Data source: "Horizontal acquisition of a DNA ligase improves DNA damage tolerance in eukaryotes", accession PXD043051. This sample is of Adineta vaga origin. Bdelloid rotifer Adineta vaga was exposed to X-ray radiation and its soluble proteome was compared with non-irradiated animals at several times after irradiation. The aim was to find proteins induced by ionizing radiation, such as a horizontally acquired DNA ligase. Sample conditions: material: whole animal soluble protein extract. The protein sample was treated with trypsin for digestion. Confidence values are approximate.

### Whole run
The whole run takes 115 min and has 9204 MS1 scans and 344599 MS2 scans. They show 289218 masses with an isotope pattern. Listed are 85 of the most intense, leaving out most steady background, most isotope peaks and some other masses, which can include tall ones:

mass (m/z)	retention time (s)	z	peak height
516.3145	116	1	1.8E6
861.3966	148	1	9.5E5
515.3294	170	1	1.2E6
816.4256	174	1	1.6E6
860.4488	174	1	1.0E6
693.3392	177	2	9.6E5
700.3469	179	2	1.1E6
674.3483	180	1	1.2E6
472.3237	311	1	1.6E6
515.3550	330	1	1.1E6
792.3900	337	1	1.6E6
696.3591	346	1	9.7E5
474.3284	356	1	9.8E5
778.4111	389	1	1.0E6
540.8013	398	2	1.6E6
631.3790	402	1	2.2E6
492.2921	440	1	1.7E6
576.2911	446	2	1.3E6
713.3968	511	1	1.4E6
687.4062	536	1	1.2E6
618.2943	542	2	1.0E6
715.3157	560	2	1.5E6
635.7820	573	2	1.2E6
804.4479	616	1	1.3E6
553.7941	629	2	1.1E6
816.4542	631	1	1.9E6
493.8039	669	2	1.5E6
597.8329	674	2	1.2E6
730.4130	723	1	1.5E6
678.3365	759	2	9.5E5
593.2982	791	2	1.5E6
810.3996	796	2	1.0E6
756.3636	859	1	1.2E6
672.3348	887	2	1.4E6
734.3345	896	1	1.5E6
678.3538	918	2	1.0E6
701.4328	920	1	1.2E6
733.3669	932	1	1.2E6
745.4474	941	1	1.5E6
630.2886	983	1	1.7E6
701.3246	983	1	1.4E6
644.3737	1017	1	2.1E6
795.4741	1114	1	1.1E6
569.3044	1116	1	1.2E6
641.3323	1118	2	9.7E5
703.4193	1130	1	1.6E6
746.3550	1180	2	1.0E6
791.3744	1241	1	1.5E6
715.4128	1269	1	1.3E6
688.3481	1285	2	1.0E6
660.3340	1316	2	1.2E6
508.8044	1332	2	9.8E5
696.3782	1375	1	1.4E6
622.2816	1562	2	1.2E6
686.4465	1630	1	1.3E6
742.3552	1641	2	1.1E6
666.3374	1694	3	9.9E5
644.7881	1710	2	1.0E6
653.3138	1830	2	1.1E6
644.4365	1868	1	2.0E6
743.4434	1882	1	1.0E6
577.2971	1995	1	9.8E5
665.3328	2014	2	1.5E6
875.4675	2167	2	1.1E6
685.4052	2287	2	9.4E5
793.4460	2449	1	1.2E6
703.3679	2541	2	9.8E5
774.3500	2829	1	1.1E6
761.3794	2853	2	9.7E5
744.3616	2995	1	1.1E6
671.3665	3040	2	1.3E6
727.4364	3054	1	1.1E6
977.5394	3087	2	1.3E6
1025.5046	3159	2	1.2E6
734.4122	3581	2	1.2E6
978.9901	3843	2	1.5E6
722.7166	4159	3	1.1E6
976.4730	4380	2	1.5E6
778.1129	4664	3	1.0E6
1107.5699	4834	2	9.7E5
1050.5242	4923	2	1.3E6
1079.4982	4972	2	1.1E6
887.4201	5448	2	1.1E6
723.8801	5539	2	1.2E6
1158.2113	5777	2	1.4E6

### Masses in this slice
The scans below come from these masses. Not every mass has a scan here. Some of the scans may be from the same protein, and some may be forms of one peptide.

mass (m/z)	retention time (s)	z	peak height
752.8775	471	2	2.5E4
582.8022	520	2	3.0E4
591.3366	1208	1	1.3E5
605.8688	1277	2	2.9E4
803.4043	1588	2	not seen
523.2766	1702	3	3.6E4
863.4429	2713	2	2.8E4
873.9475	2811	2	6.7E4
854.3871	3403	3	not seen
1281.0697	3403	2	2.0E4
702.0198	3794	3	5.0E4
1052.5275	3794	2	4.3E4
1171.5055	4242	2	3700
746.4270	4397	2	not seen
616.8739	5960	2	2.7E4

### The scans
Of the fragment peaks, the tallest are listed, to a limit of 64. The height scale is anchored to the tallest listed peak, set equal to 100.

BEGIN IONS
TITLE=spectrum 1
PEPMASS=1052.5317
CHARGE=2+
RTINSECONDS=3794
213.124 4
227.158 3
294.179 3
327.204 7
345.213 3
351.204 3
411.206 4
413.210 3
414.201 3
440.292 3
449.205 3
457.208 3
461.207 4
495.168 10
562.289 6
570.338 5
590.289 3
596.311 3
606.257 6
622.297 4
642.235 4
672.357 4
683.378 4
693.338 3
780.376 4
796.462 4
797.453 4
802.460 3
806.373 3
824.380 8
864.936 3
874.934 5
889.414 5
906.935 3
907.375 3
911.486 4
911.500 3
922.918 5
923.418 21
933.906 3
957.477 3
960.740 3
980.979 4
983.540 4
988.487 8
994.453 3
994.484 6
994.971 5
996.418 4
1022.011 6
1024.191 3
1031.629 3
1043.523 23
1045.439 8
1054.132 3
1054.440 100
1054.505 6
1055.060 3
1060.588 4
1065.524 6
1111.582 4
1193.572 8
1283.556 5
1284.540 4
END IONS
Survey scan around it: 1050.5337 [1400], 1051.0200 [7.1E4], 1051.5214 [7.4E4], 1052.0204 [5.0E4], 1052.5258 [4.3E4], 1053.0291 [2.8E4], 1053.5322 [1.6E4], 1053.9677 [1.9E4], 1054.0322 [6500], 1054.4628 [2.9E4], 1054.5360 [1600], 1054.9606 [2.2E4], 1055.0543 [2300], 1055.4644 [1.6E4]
Explained peaks: y(8) 994.484; y(9) 1065.524; y(10) 1193.572; y(17)^2+ 988.487; b(3) 327.204; b(4) 440.292; b(6) 683.378; b(7) 796.462; b(8) 911.486; y(14)-NH3^2+ 824.380; parent-H2O^2+ 1043.523
Match: KPTIENLDQAEEEFTLAR, 0.90
From: Kinesin heavy chain (EDS130_LOCUS35653, A0A815KE27, Adineta ricciae)

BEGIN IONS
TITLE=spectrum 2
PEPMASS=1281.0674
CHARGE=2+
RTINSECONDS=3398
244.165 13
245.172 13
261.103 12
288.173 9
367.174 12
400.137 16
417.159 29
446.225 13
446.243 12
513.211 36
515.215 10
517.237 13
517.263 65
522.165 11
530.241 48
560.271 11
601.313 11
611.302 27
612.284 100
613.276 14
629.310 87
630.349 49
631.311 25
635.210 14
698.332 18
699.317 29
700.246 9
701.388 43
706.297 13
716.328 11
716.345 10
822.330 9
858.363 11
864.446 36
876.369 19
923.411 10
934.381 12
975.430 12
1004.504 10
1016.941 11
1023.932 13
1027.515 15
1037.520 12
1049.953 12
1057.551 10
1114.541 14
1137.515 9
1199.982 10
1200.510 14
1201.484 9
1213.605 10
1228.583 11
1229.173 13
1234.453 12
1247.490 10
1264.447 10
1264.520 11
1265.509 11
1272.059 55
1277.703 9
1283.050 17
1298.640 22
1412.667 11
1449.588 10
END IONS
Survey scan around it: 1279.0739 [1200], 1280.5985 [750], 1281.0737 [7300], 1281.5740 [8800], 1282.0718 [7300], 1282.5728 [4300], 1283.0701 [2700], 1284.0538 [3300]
Explained peaks: y(2) 244.165; y(4) 446.225; y(5) 517.263; y(6) 630.349; y(7) 701.388; y(8) 864.446; y(9) 1027.515; y(10) 1114.541; y(12) 1298.640; y(13) 1412.667; y(17)^2+ 923.411; b(4) 530.241; b(5) 629.310; b(6) 716.345; b(7) 876.369; b(4)-NH3 513.211; b(5)-H2O 611.302; b(5)-NH3 612.284; b(6)-H2O 698.332; b(6)-NH3 699.317; b(7)-H2O 858.363; a(5) 601.313; parent-H2O^2+ 1272.059
Match: QC[Propionamide]QVVSC[Carbamidomethyl]TGDNPSSYYALASDPK, 0.70; alternatively something else, 0.30
From: Xylulose kinase (XAT740_LOCUS35515, A0A815MQH0, Adineta ricciae), if the peptide is right

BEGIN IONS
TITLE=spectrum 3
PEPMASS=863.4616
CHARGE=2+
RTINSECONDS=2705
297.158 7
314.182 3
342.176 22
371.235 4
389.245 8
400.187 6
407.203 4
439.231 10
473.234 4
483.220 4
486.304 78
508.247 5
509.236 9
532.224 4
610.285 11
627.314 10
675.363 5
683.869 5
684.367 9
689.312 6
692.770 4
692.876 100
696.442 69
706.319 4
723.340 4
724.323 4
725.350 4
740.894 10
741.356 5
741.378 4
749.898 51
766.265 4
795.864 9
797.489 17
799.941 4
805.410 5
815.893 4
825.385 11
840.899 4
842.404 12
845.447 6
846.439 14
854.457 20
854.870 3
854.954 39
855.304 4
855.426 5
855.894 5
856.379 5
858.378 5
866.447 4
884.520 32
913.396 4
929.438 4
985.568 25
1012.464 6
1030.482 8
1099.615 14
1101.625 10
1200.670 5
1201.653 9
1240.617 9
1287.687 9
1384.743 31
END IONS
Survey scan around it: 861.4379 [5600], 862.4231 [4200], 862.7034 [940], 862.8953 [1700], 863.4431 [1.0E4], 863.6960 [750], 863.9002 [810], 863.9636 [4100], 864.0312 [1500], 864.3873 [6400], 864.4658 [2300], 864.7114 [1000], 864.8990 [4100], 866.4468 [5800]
Explained peaks: y(4) 486.304; y(6) 696.442; y(7) 797.489; y(8) 884.520; y(9) 985.568; y(10) 1099.615; y(11) 1200.670; y(12) 1287.687; y(13) 1384.743; y(13)^2+ 692.876; y(14)^2+ 749.898; b(4) 342.176; b(5) 439.231; b(7) 627.314; b(8) 741.356; b(9) 842.404; b(10) 929.438; b(11) 1030.482; b(13) 1240.617; y(13)-H2O^2+ 683.869; y(13)-NH3^2+ 684.367; y(14)-H2O^2+ 740.894; y(14)-NH3^2+ 741.378; b(6)-H2O 508.247; b(6)-NH3 509.236; b(7)-NH3 610.285; b(8)-H2O 723.340; b(8)-NH3 724.323; b(11)-H2O 1012.464; a(4) 314.182; parent-H2O^2+ 854.457; parent-NH3^2+ 854.954; int(NPST) 400.187
Match: AGVNPSTNTSTPIPTIR, 0.99
From: Kinesin heavy chain (EDS130_LOCUS35653, A0A815KE27, Adineta ricciae)

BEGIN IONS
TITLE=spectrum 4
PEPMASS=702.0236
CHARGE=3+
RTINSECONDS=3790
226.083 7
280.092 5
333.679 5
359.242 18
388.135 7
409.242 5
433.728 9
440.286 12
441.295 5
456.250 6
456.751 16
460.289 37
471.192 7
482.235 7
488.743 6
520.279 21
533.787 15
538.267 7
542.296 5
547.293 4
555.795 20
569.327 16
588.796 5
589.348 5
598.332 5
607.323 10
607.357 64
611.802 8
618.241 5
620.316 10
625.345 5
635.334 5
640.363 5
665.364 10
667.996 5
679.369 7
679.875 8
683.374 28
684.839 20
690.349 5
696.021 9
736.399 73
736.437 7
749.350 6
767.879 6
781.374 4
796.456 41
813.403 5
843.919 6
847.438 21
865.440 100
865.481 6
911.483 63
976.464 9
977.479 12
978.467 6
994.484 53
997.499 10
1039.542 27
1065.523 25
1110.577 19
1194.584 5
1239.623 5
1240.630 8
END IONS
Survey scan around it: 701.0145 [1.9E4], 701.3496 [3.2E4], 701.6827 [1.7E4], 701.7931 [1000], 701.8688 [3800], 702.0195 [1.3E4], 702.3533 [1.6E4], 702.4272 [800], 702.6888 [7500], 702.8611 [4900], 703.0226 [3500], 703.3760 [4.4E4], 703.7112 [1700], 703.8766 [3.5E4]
Same neutral mass as scan 1, at another charge and at about the same time. Shared peaks include scan 1's b(4), b(6), b(7), b(8), y(8) and y(9).
Explained peaks: y(3) 359.242; y(4) 460.289; y(5) 607.357; y(6) 736.399; y(7) 865.440; y(8) 994.484; y(9) 1065.523; b(4) 440.286; b(5) 569.327; b(6) 683.374; b(7) 796.456; b(8) 911.483; b(8)^2+ 456.250; b(9) 1039.542; b(9)^2+ 520.279; b(10) 1110.577; b(10)^2+ 555.795; b(11) 1239.623; b(11)^2+ 620.316; b(12)^2+ 684.839; b(13)^2+ 749.350; y(5)-H2O 589.348; y(7)-H2O 847.438; y(8)-H2O 976.464; y(8)-H2O^2+ 488.743; b(6)-H2O 665.364; b(6)-NH3^2+ 333.679; b(11)-NH3^2+ 611.802; parent-H2O^3+ 696.021; int(EEE) 388.135
Match: KPTIENLDQAEEEFTLAR, 0.99
From: Kinesin heavy chain (EDS130_LOCUS35653, A0A815KE27, Adineta ricciae)

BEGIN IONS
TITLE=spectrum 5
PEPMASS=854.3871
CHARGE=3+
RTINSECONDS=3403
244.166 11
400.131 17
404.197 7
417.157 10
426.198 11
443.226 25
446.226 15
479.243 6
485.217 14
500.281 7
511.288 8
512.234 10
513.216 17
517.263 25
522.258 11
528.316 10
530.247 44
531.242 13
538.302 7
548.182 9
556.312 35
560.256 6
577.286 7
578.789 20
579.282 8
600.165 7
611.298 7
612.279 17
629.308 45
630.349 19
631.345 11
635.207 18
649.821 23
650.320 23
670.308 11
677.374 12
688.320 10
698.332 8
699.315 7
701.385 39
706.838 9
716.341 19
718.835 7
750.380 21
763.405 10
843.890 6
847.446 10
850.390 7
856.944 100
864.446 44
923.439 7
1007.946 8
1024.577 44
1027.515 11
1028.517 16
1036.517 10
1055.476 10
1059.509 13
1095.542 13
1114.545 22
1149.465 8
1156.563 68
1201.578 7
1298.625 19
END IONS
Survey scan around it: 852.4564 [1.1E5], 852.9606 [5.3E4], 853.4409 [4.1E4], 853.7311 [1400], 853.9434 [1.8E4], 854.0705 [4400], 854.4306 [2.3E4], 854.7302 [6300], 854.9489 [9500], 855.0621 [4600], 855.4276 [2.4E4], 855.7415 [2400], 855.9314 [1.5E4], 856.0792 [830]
Explained peaks: y(2) 244.166; y(4) 446.226; y(5) 517.263; y(6) 630.349; y(7) 701.385; y(8) 864.446; y(9) 1027.515; y(10) 1114.545; y(11) 1201.578; y(12) 1298.625; y(12)^2+ 649.821; y(13)^2+ 706.838; b(4) 530.247; b(5) 629.308; b(6) 716.341; b(10) 1149.465; y(19)-NH3^2+ 1007.946; b(4)-H2O 512.234; b(4)-NH3 513.216; b(5)-H2O 611.298; b(5)-NH3 612.279; b(6)-H2O 698.332; b(6)-NH3 699.315; y(12)^2+ isotope 650.320
Match: QC[Propionamide]QVVSC[Carbamidomethyl]TGDNPSSYYALASDPK, 0.70; alternatively something else, 0.30
From: Xylulose kinase (XAT740_LOCUS35515, A0A815MQH0, Adineta ricciae), if the peptide is right

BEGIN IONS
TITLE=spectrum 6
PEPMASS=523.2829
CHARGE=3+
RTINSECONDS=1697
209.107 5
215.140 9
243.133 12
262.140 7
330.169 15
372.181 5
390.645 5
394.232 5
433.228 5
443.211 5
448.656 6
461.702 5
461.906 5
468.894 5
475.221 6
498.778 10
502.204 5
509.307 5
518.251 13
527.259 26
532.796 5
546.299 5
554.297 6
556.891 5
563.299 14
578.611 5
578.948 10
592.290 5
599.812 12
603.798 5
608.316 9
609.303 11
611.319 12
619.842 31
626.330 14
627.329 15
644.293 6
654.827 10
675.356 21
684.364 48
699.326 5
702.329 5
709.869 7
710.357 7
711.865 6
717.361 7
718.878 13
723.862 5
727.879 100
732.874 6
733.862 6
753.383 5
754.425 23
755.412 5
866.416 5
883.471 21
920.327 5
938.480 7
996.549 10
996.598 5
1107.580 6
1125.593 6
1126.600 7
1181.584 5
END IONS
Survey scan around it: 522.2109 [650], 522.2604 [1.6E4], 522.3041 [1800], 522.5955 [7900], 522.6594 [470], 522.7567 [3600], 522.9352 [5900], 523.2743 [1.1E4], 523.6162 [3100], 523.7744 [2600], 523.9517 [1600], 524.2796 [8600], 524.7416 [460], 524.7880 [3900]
Explained peaks: y(4) 527.259; y(5) 626.330; y(6) 754.425; y(7) 883.471; y(8) 996.549; y(8)^2+ 498.778; y(9) 1125.593; y(9)^2+ 563.299; y(10)^2+ 619.842; y(11)^2+ 684.364; y(12)^2+ 727.879; b(3) 330.169; y(5)-H2O 608.316; y(5)-NH3 609.303; y(7)-H2O^2+ 433.228; y(9)-H2O 1107.580; y(9)-H2O^2+ 554.297; y(11)-H2O^2+ 675.356; y(12)-H2O^2+ 718.878; int(EL-CO) 215.140; int(EL) 243.133; y(9) isotope 1126.600
Match: LSELELEKVDHQK, 0.99
From: Kinesin heavy chain (EDS130_LOCUS35653, A0A815KE27, Adineta ricciae)

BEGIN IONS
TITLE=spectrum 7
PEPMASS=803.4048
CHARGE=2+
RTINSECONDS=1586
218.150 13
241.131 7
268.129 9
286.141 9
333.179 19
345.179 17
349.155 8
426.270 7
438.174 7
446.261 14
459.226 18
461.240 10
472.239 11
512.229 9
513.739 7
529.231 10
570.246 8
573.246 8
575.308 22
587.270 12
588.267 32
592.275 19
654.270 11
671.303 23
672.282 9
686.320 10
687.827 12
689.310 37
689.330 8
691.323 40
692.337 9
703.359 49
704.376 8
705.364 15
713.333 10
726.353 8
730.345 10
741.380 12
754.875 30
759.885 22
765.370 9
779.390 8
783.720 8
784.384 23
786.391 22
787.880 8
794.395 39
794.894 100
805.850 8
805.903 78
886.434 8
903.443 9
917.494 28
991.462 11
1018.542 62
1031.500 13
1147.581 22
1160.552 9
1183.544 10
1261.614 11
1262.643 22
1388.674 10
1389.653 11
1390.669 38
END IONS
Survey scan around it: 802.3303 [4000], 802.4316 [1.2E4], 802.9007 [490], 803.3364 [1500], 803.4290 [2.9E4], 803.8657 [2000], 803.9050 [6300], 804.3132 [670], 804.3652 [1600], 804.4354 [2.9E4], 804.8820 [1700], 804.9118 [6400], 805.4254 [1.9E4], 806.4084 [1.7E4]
Explained peaks: y(2) 218.150; y(3) 333.179; y(4) 446.261; y(5) 575.308; y(6) 703.359; y(8) 917.494; y(9) 1018.542; y(10) 1147.581; y(11) 1261.614; y(12) 1390.669; y(13)^2+ 759.885; b(3) 345.179; b(4) 459.226; b(5) 588.267; b(6) 689.310; b(8) 903.443; b(9) 1031.500; b(10) 1160.552; b(12) 1388.674; b(13)^2+ 730.345; y(7)-H2O 786.391; b(5)-H2O 570.246; b(6)-H2O 671.303; b(6)-NH3 672.282; b(7)-H2O 784.384; b(12)-NH3^2+ 686.320; parent-H2O^2+ 794.395; parent-NH3^2+ 794.894; int(LTQE) 472.239
Match: SKENETLTQELDAK, 0.99
From: Kinesin heavy chain (EDS130_LOCUS35653, A0A815KE27, Adineta ricciae)

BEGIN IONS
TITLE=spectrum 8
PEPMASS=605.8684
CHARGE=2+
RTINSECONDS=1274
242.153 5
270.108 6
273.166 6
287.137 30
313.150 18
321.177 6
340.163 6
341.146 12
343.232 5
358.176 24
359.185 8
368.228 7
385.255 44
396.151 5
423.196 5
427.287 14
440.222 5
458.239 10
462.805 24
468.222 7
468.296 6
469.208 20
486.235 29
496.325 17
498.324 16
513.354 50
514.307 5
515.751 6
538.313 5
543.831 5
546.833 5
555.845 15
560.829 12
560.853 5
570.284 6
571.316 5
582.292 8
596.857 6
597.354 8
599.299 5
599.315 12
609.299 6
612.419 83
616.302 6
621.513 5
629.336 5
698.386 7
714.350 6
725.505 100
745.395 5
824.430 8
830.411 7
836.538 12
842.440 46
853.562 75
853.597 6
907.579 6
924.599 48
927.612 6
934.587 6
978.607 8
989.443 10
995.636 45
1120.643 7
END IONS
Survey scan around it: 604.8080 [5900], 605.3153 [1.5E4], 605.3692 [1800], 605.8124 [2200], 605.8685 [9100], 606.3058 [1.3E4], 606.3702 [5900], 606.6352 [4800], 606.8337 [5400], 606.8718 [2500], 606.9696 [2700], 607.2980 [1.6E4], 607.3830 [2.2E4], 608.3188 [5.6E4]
Explained peaks: y(3) 385.255; y(4) 513.354; y(5) 612.419; y(6) 725.505; y(7) 853.562; y(7)^2+ 427.287; y(8) 924.599; y(8)^2+ 462.805; y(9) 995.636; y(9)^2+ 498.324; b(3) 287.137; b(4) 358.176; b(5) 486.235; b(6) 599.315; b(7) 698.386; y(3)-NH3 368.228; y(4)-NH3 496.325; y(7)-NH3 836.538; y(8)-NH3 907.579; y(9)-NH3 978.607; y(10)-NH3^2+ 546.833; b(3)-NH3 270.108; b(4)-H2O 340.163; b(4)-NH3 341.146; b(5)-H2O 468.222; b(5)-NH3 469.208; b(6)-NH3 582.292; a(5) 458.239; parent-H2O^2+ 596.857; parent-NH3^2+ 597.354; int(QI) 242.153
Match: TNAAQIVKPIR, 0.99
From: Kinesin heavy chain (EDS130_LOCUS35653, A0A815KE27, Adineta ricciae)

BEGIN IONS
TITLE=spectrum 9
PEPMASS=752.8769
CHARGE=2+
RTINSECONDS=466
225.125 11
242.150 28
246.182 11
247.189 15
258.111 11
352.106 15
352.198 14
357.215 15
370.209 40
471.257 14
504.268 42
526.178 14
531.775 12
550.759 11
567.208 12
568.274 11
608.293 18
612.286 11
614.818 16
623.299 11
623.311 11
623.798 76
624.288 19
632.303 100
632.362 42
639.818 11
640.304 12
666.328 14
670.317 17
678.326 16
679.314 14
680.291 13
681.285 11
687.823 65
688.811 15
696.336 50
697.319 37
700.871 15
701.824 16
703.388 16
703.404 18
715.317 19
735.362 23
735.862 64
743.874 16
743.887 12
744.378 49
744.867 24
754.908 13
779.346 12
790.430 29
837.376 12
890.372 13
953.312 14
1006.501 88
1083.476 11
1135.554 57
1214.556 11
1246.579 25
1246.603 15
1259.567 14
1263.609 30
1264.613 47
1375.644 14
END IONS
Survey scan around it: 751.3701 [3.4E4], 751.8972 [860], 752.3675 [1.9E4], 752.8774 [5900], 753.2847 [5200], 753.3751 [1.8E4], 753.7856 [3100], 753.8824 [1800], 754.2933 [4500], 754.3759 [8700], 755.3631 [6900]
Explained peaks: y(2) 246.182; y(4) 504.268; y(5) 632.362; y(6) 703.404; y(6)^2+ 352.198; y(7) 790.430; y(9) 1006.501; y(10) 1135.554; y(10)^2+ 568.274; y(11) 1263.609; y(11)^2+ 632.303; y(12)^2+ 696.336; b(2) 242.150; b(3) 370.209; b(6) 715.317; b(11) 1259.567; y(3)-H2O 357.215; y(11)-NH3 1246.579; y(11)-H2O^2+ 623.299; y(11)-NH3^2+ 623.798; y(12)-NH3^2+ 687.823; b(2)-NH3 225.125; b(6)-H2O 697.319; parent-H2O^2+ 743.874; parent-NH3^2+ 744.378; int(QE) 258.111; y(11) isotope 1264.613
Match: LQQESESAKEEVK, 0.99
From: Kinesin heavy chain (EDS130_LOCUS35653, A0A815KE27, Adineta ricciae)

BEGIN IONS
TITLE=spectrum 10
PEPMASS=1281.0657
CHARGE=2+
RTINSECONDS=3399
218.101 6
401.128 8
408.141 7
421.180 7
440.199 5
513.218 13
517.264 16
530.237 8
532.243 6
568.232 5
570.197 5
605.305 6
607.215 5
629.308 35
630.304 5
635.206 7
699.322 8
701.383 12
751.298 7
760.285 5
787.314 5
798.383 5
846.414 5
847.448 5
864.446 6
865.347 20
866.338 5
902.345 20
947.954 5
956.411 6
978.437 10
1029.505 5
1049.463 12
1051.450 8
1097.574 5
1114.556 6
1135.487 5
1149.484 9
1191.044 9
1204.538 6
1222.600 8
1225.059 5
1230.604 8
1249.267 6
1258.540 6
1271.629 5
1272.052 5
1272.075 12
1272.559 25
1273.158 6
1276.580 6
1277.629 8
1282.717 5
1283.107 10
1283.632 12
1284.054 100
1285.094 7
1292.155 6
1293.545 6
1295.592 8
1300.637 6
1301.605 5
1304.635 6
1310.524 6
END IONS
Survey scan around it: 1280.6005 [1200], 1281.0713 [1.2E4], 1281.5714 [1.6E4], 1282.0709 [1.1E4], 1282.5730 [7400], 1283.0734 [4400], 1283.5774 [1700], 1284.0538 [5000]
Explained peaks: y(5) 517.264; y(7) 701.383; y(8) 864.446; y(10) 1114.556; b(4) 530.237; b(5) 629.308; b(10) 1149.484; b(4)-NH3 513.218; b(6)-NH3 699.322; parent-H2O^2+ 1272.052; parent-NH3^2+ 1272.559
Match: QC[Propionamide]QVVSC[Carbamidomethyl]TGDNPSSYYALASDPK, 0.35; alternatively something else, 0.65
From: Xylulose kinase (XAT740_LOCUS35515, A0A815MQH0, Adineta ricciae), if the peptide is right

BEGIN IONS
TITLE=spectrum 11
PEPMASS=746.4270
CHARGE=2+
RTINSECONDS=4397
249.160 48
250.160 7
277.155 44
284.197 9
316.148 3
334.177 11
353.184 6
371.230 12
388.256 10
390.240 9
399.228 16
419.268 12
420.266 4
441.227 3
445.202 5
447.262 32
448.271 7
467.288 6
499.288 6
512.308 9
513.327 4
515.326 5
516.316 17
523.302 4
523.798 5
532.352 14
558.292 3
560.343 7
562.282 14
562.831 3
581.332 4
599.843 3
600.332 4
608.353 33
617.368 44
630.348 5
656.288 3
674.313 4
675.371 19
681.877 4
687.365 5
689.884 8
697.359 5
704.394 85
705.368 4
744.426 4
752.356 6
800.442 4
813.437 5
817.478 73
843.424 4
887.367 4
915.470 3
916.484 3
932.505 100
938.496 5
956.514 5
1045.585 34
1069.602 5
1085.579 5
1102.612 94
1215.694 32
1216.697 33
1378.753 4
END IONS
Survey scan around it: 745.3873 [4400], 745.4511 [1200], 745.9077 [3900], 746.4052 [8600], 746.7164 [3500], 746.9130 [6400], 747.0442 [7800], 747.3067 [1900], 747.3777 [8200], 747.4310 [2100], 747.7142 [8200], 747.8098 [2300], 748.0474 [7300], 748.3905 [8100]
Explained peaks: y(3) 388.256; y(4) 516.316; y(5) 617.368; y(6) 704.394; y(7) 817.478; y(8) 932.505; y(9) 1045.585; y(9)^2+ 523.302; y(10) 1102.612; y(11) 1215.694; y(11)^2+ 608.353; y(12) 1378.753; y(12)^2+ 689.884; b(2) 277.155; b(3) 390.240; b(4) 447.262; b(5) 560.343; b(6) 675.371; y(3)-NH3 371.230; y(4)-NH3 499.288; y(5)-NH3 600.332; y(6)-NH3 687.365; y(10)-NH3 1085.579; y(11)-NH3^2+ 599.843; a(2) 249.160; a(4) 419.268; a(5) 532.352; int(LGL) 284.197; int(DLS) 316.148; int(YLG) 334.177; int(STQQ) 445.202; y(9)^2+ isotope 523.798; y(11) isotope 1216.697
Match: LYLGLDLSTQQLK, 0.99
From: Xylulose kinase (XAT740_LOCUS35515, A0A815MQH0, Adineta ricciae)

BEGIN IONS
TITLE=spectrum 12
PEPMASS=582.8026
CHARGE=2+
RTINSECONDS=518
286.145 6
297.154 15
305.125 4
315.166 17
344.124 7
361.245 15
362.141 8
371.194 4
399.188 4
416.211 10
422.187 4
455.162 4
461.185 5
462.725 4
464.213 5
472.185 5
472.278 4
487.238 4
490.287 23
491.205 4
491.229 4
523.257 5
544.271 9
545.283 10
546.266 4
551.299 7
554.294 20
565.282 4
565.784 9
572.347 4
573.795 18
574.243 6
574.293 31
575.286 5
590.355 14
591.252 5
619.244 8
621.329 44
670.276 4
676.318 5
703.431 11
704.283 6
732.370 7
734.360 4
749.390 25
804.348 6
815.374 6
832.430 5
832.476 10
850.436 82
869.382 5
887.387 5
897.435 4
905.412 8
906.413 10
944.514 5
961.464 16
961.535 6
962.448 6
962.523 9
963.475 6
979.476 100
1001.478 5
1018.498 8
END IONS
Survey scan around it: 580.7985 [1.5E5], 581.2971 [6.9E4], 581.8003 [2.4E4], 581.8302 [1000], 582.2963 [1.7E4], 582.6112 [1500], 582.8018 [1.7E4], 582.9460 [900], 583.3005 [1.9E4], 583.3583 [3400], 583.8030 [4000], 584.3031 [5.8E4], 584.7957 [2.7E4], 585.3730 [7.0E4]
Explained peaks: y(3) 361.245; y(4) 490.287; y(5) 621.329; y(6) 749.390; y(7) 850.436; y(8) 979.476; y(9)^2+ 554.294; b(3) 315.166; b(4) 416.211; b(5) 544.271; b(7) 804.348; b(8) 905.412; b(9) 1018.498; y(4)-H2O 472.278; y(6)-NH3 732.370; y(7)-H2O 832.430; y(8)-H2O 961.464; y(8)-NH3 962.448; y(9)-H2O^2+ 545.283; b(3)-H2O 297.154; b(4)-NH3 399.188; b(8)-H2O 887.387; b(9)-NH3 1001.478; parent-H2O^2+ 573.795; parent-NH3^2+ 574.293; int(MET) 362.141
Match: GKETQMETLK, 0.99
From: Kinesin heavy chain (EDS130_LOCUS35653, A0A815KE27, Adineta ricciae)

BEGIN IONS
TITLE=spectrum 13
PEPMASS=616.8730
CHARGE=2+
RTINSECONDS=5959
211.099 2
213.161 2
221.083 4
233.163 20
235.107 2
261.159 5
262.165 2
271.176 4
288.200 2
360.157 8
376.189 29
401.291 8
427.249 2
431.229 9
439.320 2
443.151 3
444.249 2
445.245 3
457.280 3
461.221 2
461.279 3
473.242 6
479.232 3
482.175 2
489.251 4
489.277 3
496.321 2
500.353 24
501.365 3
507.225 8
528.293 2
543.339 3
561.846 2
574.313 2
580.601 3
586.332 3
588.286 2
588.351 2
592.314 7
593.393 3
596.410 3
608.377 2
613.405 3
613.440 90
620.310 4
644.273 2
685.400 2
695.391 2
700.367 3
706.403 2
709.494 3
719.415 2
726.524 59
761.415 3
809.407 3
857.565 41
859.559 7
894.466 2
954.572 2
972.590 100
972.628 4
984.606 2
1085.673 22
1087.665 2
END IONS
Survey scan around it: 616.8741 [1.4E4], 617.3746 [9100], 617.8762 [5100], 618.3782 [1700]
Explained peaks: y(2) 288.200; y(3) 401.291; y(4) 500.353; y(5) 613.440; y(6) 726.524; y(7) 857.565; y(8) 972.590; y(9) 1085.673; y(9)^2+ 543.339; b(2) 261.159; b(3) 376.189; b(4) 507.225; b(5) 620.310; y(2)-NH3 271.176; y(5)-NH3 596.410; y(6)-NH3 709.494; y(8)-H2O 954.572; a(2) 233.163; a(4) 479.232; a(5) 592.314; int(LV) 213.161; int(LDM) 360.157; int(MILV) 457.280; int(LDMI) 473.242
Match: FLDMILVLLR, 0.99
From: Kinesin heavy chain (EDS130_LOCUS35653, A0A815KE27, Adineta ricciae)

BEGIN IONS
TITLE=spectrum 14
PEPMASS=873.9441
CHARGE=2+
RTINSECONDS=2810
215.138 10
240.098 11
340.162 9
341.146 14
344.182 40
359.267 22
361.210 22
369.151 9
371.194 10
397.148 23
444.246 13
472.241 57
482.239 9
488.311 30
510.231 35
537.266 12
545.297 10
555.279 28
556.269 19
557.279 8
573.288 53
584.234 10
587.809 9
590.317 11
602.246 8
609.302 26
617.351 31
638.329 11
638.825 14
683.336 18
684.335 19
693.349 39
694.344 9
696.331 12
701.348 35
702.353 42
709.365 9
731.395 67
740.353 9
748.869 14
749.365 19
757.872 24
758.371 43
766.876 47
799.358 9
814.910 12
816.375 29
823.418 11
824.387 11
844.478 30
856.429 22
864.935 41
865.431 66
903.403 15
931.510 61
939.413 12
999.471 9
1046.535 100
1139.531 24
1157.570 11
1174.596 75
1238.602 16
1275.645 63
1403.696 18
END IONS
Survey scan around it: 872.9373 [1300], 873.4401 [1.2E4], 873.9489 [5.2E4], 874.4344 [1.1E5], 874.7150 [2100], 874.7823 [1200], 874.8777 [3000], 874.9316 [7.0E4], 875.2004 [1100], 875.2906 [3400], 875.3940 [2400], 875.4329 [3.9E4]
Explained peaks: y(3) 359.267; y(4) 488.311; y(5) 617.351; y(6) 731.395; y(7) 844.478; y(8) 931.510; y(9) 1046.535; y(10) 1174.596; y(11) 1275.645; y(11)^2+ 638.329; y(12) 1403.696; y(12)^2+ 702.353; y(13)^2+ 766.876; y(14)^2+ 823.418; b(2) 215.138; b(3) 344.182; b(4) 472.241; b(5) 573.288; b(6) 701.348; b(7) 816.375; b(8) 903.403; y(10)-NH3 1157.570; y(12)-H2O^2+ 693.349; y(13)-H2O^2+ 757.872; y(14)-NH3^2+ 814.910; b(5)-H2O 555.279; b(6)-H2O 683.336; b(9)-NH3 999.471; a(4) 444.246; a(5) 545.297; parent-H2O^2+ 864.935; parent-NH3^2+ 865.431; int(LEQ) 371.194; y(11)^2+ isotope 638.825; y(13)-H2O^2+ isotope 758.371
Match: TLEQTQDSLNEELVK, 0.99
From: Kinesin heavy chain (EDS130_LOCUS35653, A0A815KE27, Adineta ricciae)
Further peaks fit a co-eluting peptide: SGDHIVSIDDVYGGTGR/2 at m/z 874.42, with b(4) 397.148; b(5) 510.231; b(6) 609.302; b(7) 696.331; y(7) 709.365; y(8) 824.387; y(9) 939.413; y(11) 1139.531; y(12) 1238.602

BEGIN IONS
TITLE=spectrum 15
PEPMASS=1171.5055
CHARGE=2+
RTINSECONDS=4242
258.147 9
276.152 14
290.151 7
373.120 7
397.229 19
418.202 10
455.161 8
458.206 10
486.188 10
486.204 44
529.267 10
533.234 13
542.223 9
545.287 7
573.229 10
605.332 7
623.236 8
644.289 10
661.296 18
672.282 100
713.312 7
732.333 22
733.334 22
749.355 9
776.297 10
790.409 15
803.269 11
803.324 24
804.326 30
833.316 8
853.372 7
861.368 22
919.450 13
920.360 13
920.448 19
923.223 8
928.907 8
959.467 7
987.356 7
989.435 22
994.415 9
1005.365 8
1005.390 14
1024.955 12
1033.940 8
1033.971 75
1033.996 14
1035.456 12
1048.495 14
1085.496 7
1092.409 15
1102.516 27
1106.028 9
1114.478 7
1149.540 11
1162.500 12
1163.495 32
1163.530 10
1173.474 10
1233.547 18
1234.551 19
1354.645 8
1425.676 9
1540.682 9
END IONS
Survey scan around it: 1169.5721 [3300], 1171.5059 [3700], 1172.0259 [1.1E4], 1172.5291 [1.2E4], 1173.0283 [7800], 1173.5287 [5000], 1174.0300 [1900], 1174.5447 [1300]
Explained peaks: y(2) 276.152; y(6) 790.409; y(7) 919.450; y(8) 1048.495; y(9) 1149.540; y(15)^2+ 928.907; y(17)^2+ 1033.971; b(3) 373.120; b(4) 486.204; b(5) 672.282; b(6) 803.324; b(8) 1005.390; b(9) 1092.409; y(2)-H2O 258.147; y(10)-NH3 1233.547; y(17)-H2O^2+ 1024.955; b(8)-H2O 987.356; a(4) 458.206; parent-H2O^2+ 1162.500; y(10)-NH3 isotope 1234.551
Match: DC[Carbamidomethyl]PIWMDSSTTEEC[Carbamidomethyl]QILEK, 0.99
From: Xylulose kinase (XAT740_LOCUS35515, A0A815MQH0, Adineta ricciae)

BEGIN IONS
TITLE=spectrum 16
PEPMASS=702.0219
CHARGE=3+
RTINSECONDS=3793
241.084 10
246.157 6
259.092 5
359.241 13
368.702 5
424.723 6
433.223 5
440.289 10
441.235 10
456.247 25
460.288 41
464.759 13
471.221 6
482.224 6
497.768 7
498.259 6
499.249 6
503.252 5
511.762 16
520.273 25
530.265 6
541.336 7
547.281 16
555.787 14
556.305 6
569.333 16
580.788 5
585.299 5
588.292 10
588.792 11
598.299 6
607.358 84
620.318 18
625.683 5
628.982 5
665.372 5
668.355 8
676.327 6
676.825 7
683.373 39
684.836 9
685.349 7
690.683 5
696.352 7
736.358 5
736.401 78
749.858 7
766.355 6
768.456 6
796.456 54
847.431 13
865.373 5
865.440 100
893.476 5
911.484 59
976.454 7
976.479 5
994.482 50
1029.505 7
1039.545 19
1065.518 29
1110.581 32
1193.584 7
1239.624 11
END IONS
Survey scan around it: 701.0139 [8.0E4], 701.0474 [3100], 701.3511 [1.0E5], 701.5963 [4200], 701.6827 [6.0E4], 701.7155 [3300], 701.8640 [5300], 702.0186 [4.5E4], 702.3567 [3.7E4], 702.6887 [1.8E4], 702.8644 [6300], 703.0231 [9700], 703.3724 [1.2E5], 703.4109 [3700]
The same neutral mass as scan 1, at another charge and at about the same time. The peaks in common include scan 1's b(4), b(6), b(7), b(8), y(8), y(9) and y(10).
Explained peaks: y(2) 246.157; y(3) 359.241; y(4) 460.288; y(5) 607.358; y(6) 736.401; y(6)^2+ 368.702; y(7) 865.440; y(7)^2+ 433.223; y(8) 994.482; y(9) 1065.518; y(10) 1193.584; b(4) 440.289; b(5) 569.333; b(6) 683.373; b(7) 796.456; b(8) 911.484; b(8)^2+ 456.247; b(9) 1039.545; b(9)^2+ 520.273; b(10) 1110.581; b(10)^2+ 555.787; b(11) 1239.624; b(11)^2+ 620.318; b(12)^2+ 684.836; y(7)-H2O 847.431; y(8)-H2O 976.479; y(10)-H2O^2+ 588.292; b(6)-H2O 665.372; b(8)-H2O 893.476; b(9)-NH3^2+ 511.762; b(10)-NH3^2+ 547.281; b(12)-NH3^2+ 676.327; a(5) 541.336; parent-NH3^3+ 696.352; int(EE-H2O) 241.084; int(EE) 259.092; int(PTIE) 441.235; int(NLDQ) 471.221; y(10)-H2O^2+ isotope 588.792; b(12)-NH3^2+ isotope 676.825
Match: KPTIENLDQAEEEFTLAR, 0.99
From: Kinesin heavy chain (EDS130_LOCUS35653, A0A815KE27, Adineta ricciae)

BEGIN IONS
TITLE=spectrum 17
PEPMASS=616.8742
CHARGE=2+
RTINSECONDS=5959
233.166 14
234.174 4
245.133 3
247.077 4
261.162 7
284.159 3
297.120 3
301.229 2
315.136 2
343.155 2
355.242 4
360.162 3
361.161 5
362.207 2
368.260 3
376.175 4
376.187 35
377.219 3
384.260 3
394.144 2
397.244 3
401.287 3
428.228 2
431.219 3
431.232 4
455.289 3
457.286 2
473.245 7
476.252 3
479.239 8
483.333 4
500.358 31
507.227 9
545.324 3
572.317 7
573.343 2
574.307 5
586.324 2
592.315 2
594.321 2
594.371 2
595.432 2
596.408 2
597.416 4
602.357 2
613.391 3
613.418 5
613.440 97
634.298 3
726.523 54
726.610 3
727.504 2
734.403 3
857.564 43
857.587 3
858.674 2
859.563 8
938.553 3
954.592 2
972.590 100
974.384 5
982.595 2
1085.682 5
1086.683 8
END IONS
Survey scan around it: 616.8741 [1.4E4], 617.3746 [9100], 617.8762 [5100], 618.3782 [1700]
The same precursor as scan 13 and at about the same time. Recurring here: that scan's b(4), y(3), y(4), y(5), y(6), y(7), y(8) and y(9).
Explained peaks: y(3) 401.287; y(4) 500.358; y(5) 613.440; y(6) 726.523; y(7) 857.564; y(8) 972.590; y(9) 1085.682; b(2) 261.162; b(3) 376.187; b(4) 507.227; y(3)-NH3 384.260; y(4)-NH3 483.333; y(5)-NH3 596.408; a(2) 233.166; int(MI) 245.133; int(DM) 247.077; int(LDM) 360.162; int(MILV) 457.286; int(LDMI) 473.245
Match: FLDMILVLLR, 0.99
From: Kinesin heavy chain (EDS130_LOCUS35653, A0A815KE27, Adineta ricciae)

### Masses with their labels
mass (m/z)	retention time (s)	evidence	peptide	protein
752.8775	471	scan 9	LQQESESAKEEVK	Kinesin heavy chain (A0A815KE27)
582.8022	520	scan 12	GKETQMETLK	Kinesin heavy chain (A0A815KE27)
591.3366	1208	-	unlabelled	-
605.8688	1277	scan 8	TNAAQIVKPIR	Kinesin heavy chain (A0A815KE27)
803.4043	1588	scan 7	SKENETLTQELDAK	Kinesin heavy chain (A0A815KE27)
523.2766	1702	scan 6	LSELELEKVDHQK	Kinesin heavy chain (A0A815KE27)
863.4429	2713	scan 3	AGVNPSTNTSTPIPTIR	Kinesin heavy chain (A0A815KE27)
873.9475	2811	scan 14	TLEQTQDSLNEELVK	Kinesin heavy chain (A0A815KE27)
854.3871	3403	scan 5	QC[Propionamide]QVVSC[Carbamidomethyl]TGDNPSSYYALASDPK (uncertain)	Xylulose kinase (A0A815MQH0), if the peptide is right
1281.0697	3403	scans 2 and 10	QC[Propionamide]QVVSC[Carbamidomethyl]TGDNPSSYYALASDPK (uncertain)	Xylulose kinase (A0A815MQH0), if the peptide is right
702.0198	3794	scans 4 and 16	KPTIENLDQAEEEFTLAR	Kinesin heavy chain (A0A815KE27)
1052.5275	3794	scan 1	KPTIENLDQAEEEFTLAR	Kinesin heavy chain (A0A815KE27)
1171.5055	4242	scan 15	DC[Carbamidomethyl]PIWMDSSTTEEC[Carbamidomethyl]QILEK	Xylulose kinase (A0A815MQH0)
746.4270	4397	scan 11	LYLGLDLSTQQLK	Xylulose kinase (A0A815MQH0)
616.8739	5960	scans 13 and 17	FLDMILVLLR	Kinesin heavy chain (A0A815KE27)

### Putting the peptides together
- Scans 1, 3, 4, 6, 7, 8, 9, 12, 13, 14, 16 and 17: 9 peptides of Kinesin heavy chain (EDS130_LOCUS35653, A0A815KE27, Adineta ricciae). These scans cover residues 493-505, 529-542, 567-576, 594-611, 628-640, 679-693, 735-744 and 928-955 of its 1166 residues.
- Scans 11 and 15: 2 peptides of Xylulose kinase (XAT740_LOCUS35515, A0A815MQH0, Adineta ricciae). These scans cover residues 26-38 and 158-176 of its 563 residues. Scans 2, 5 and 10 may belong here too.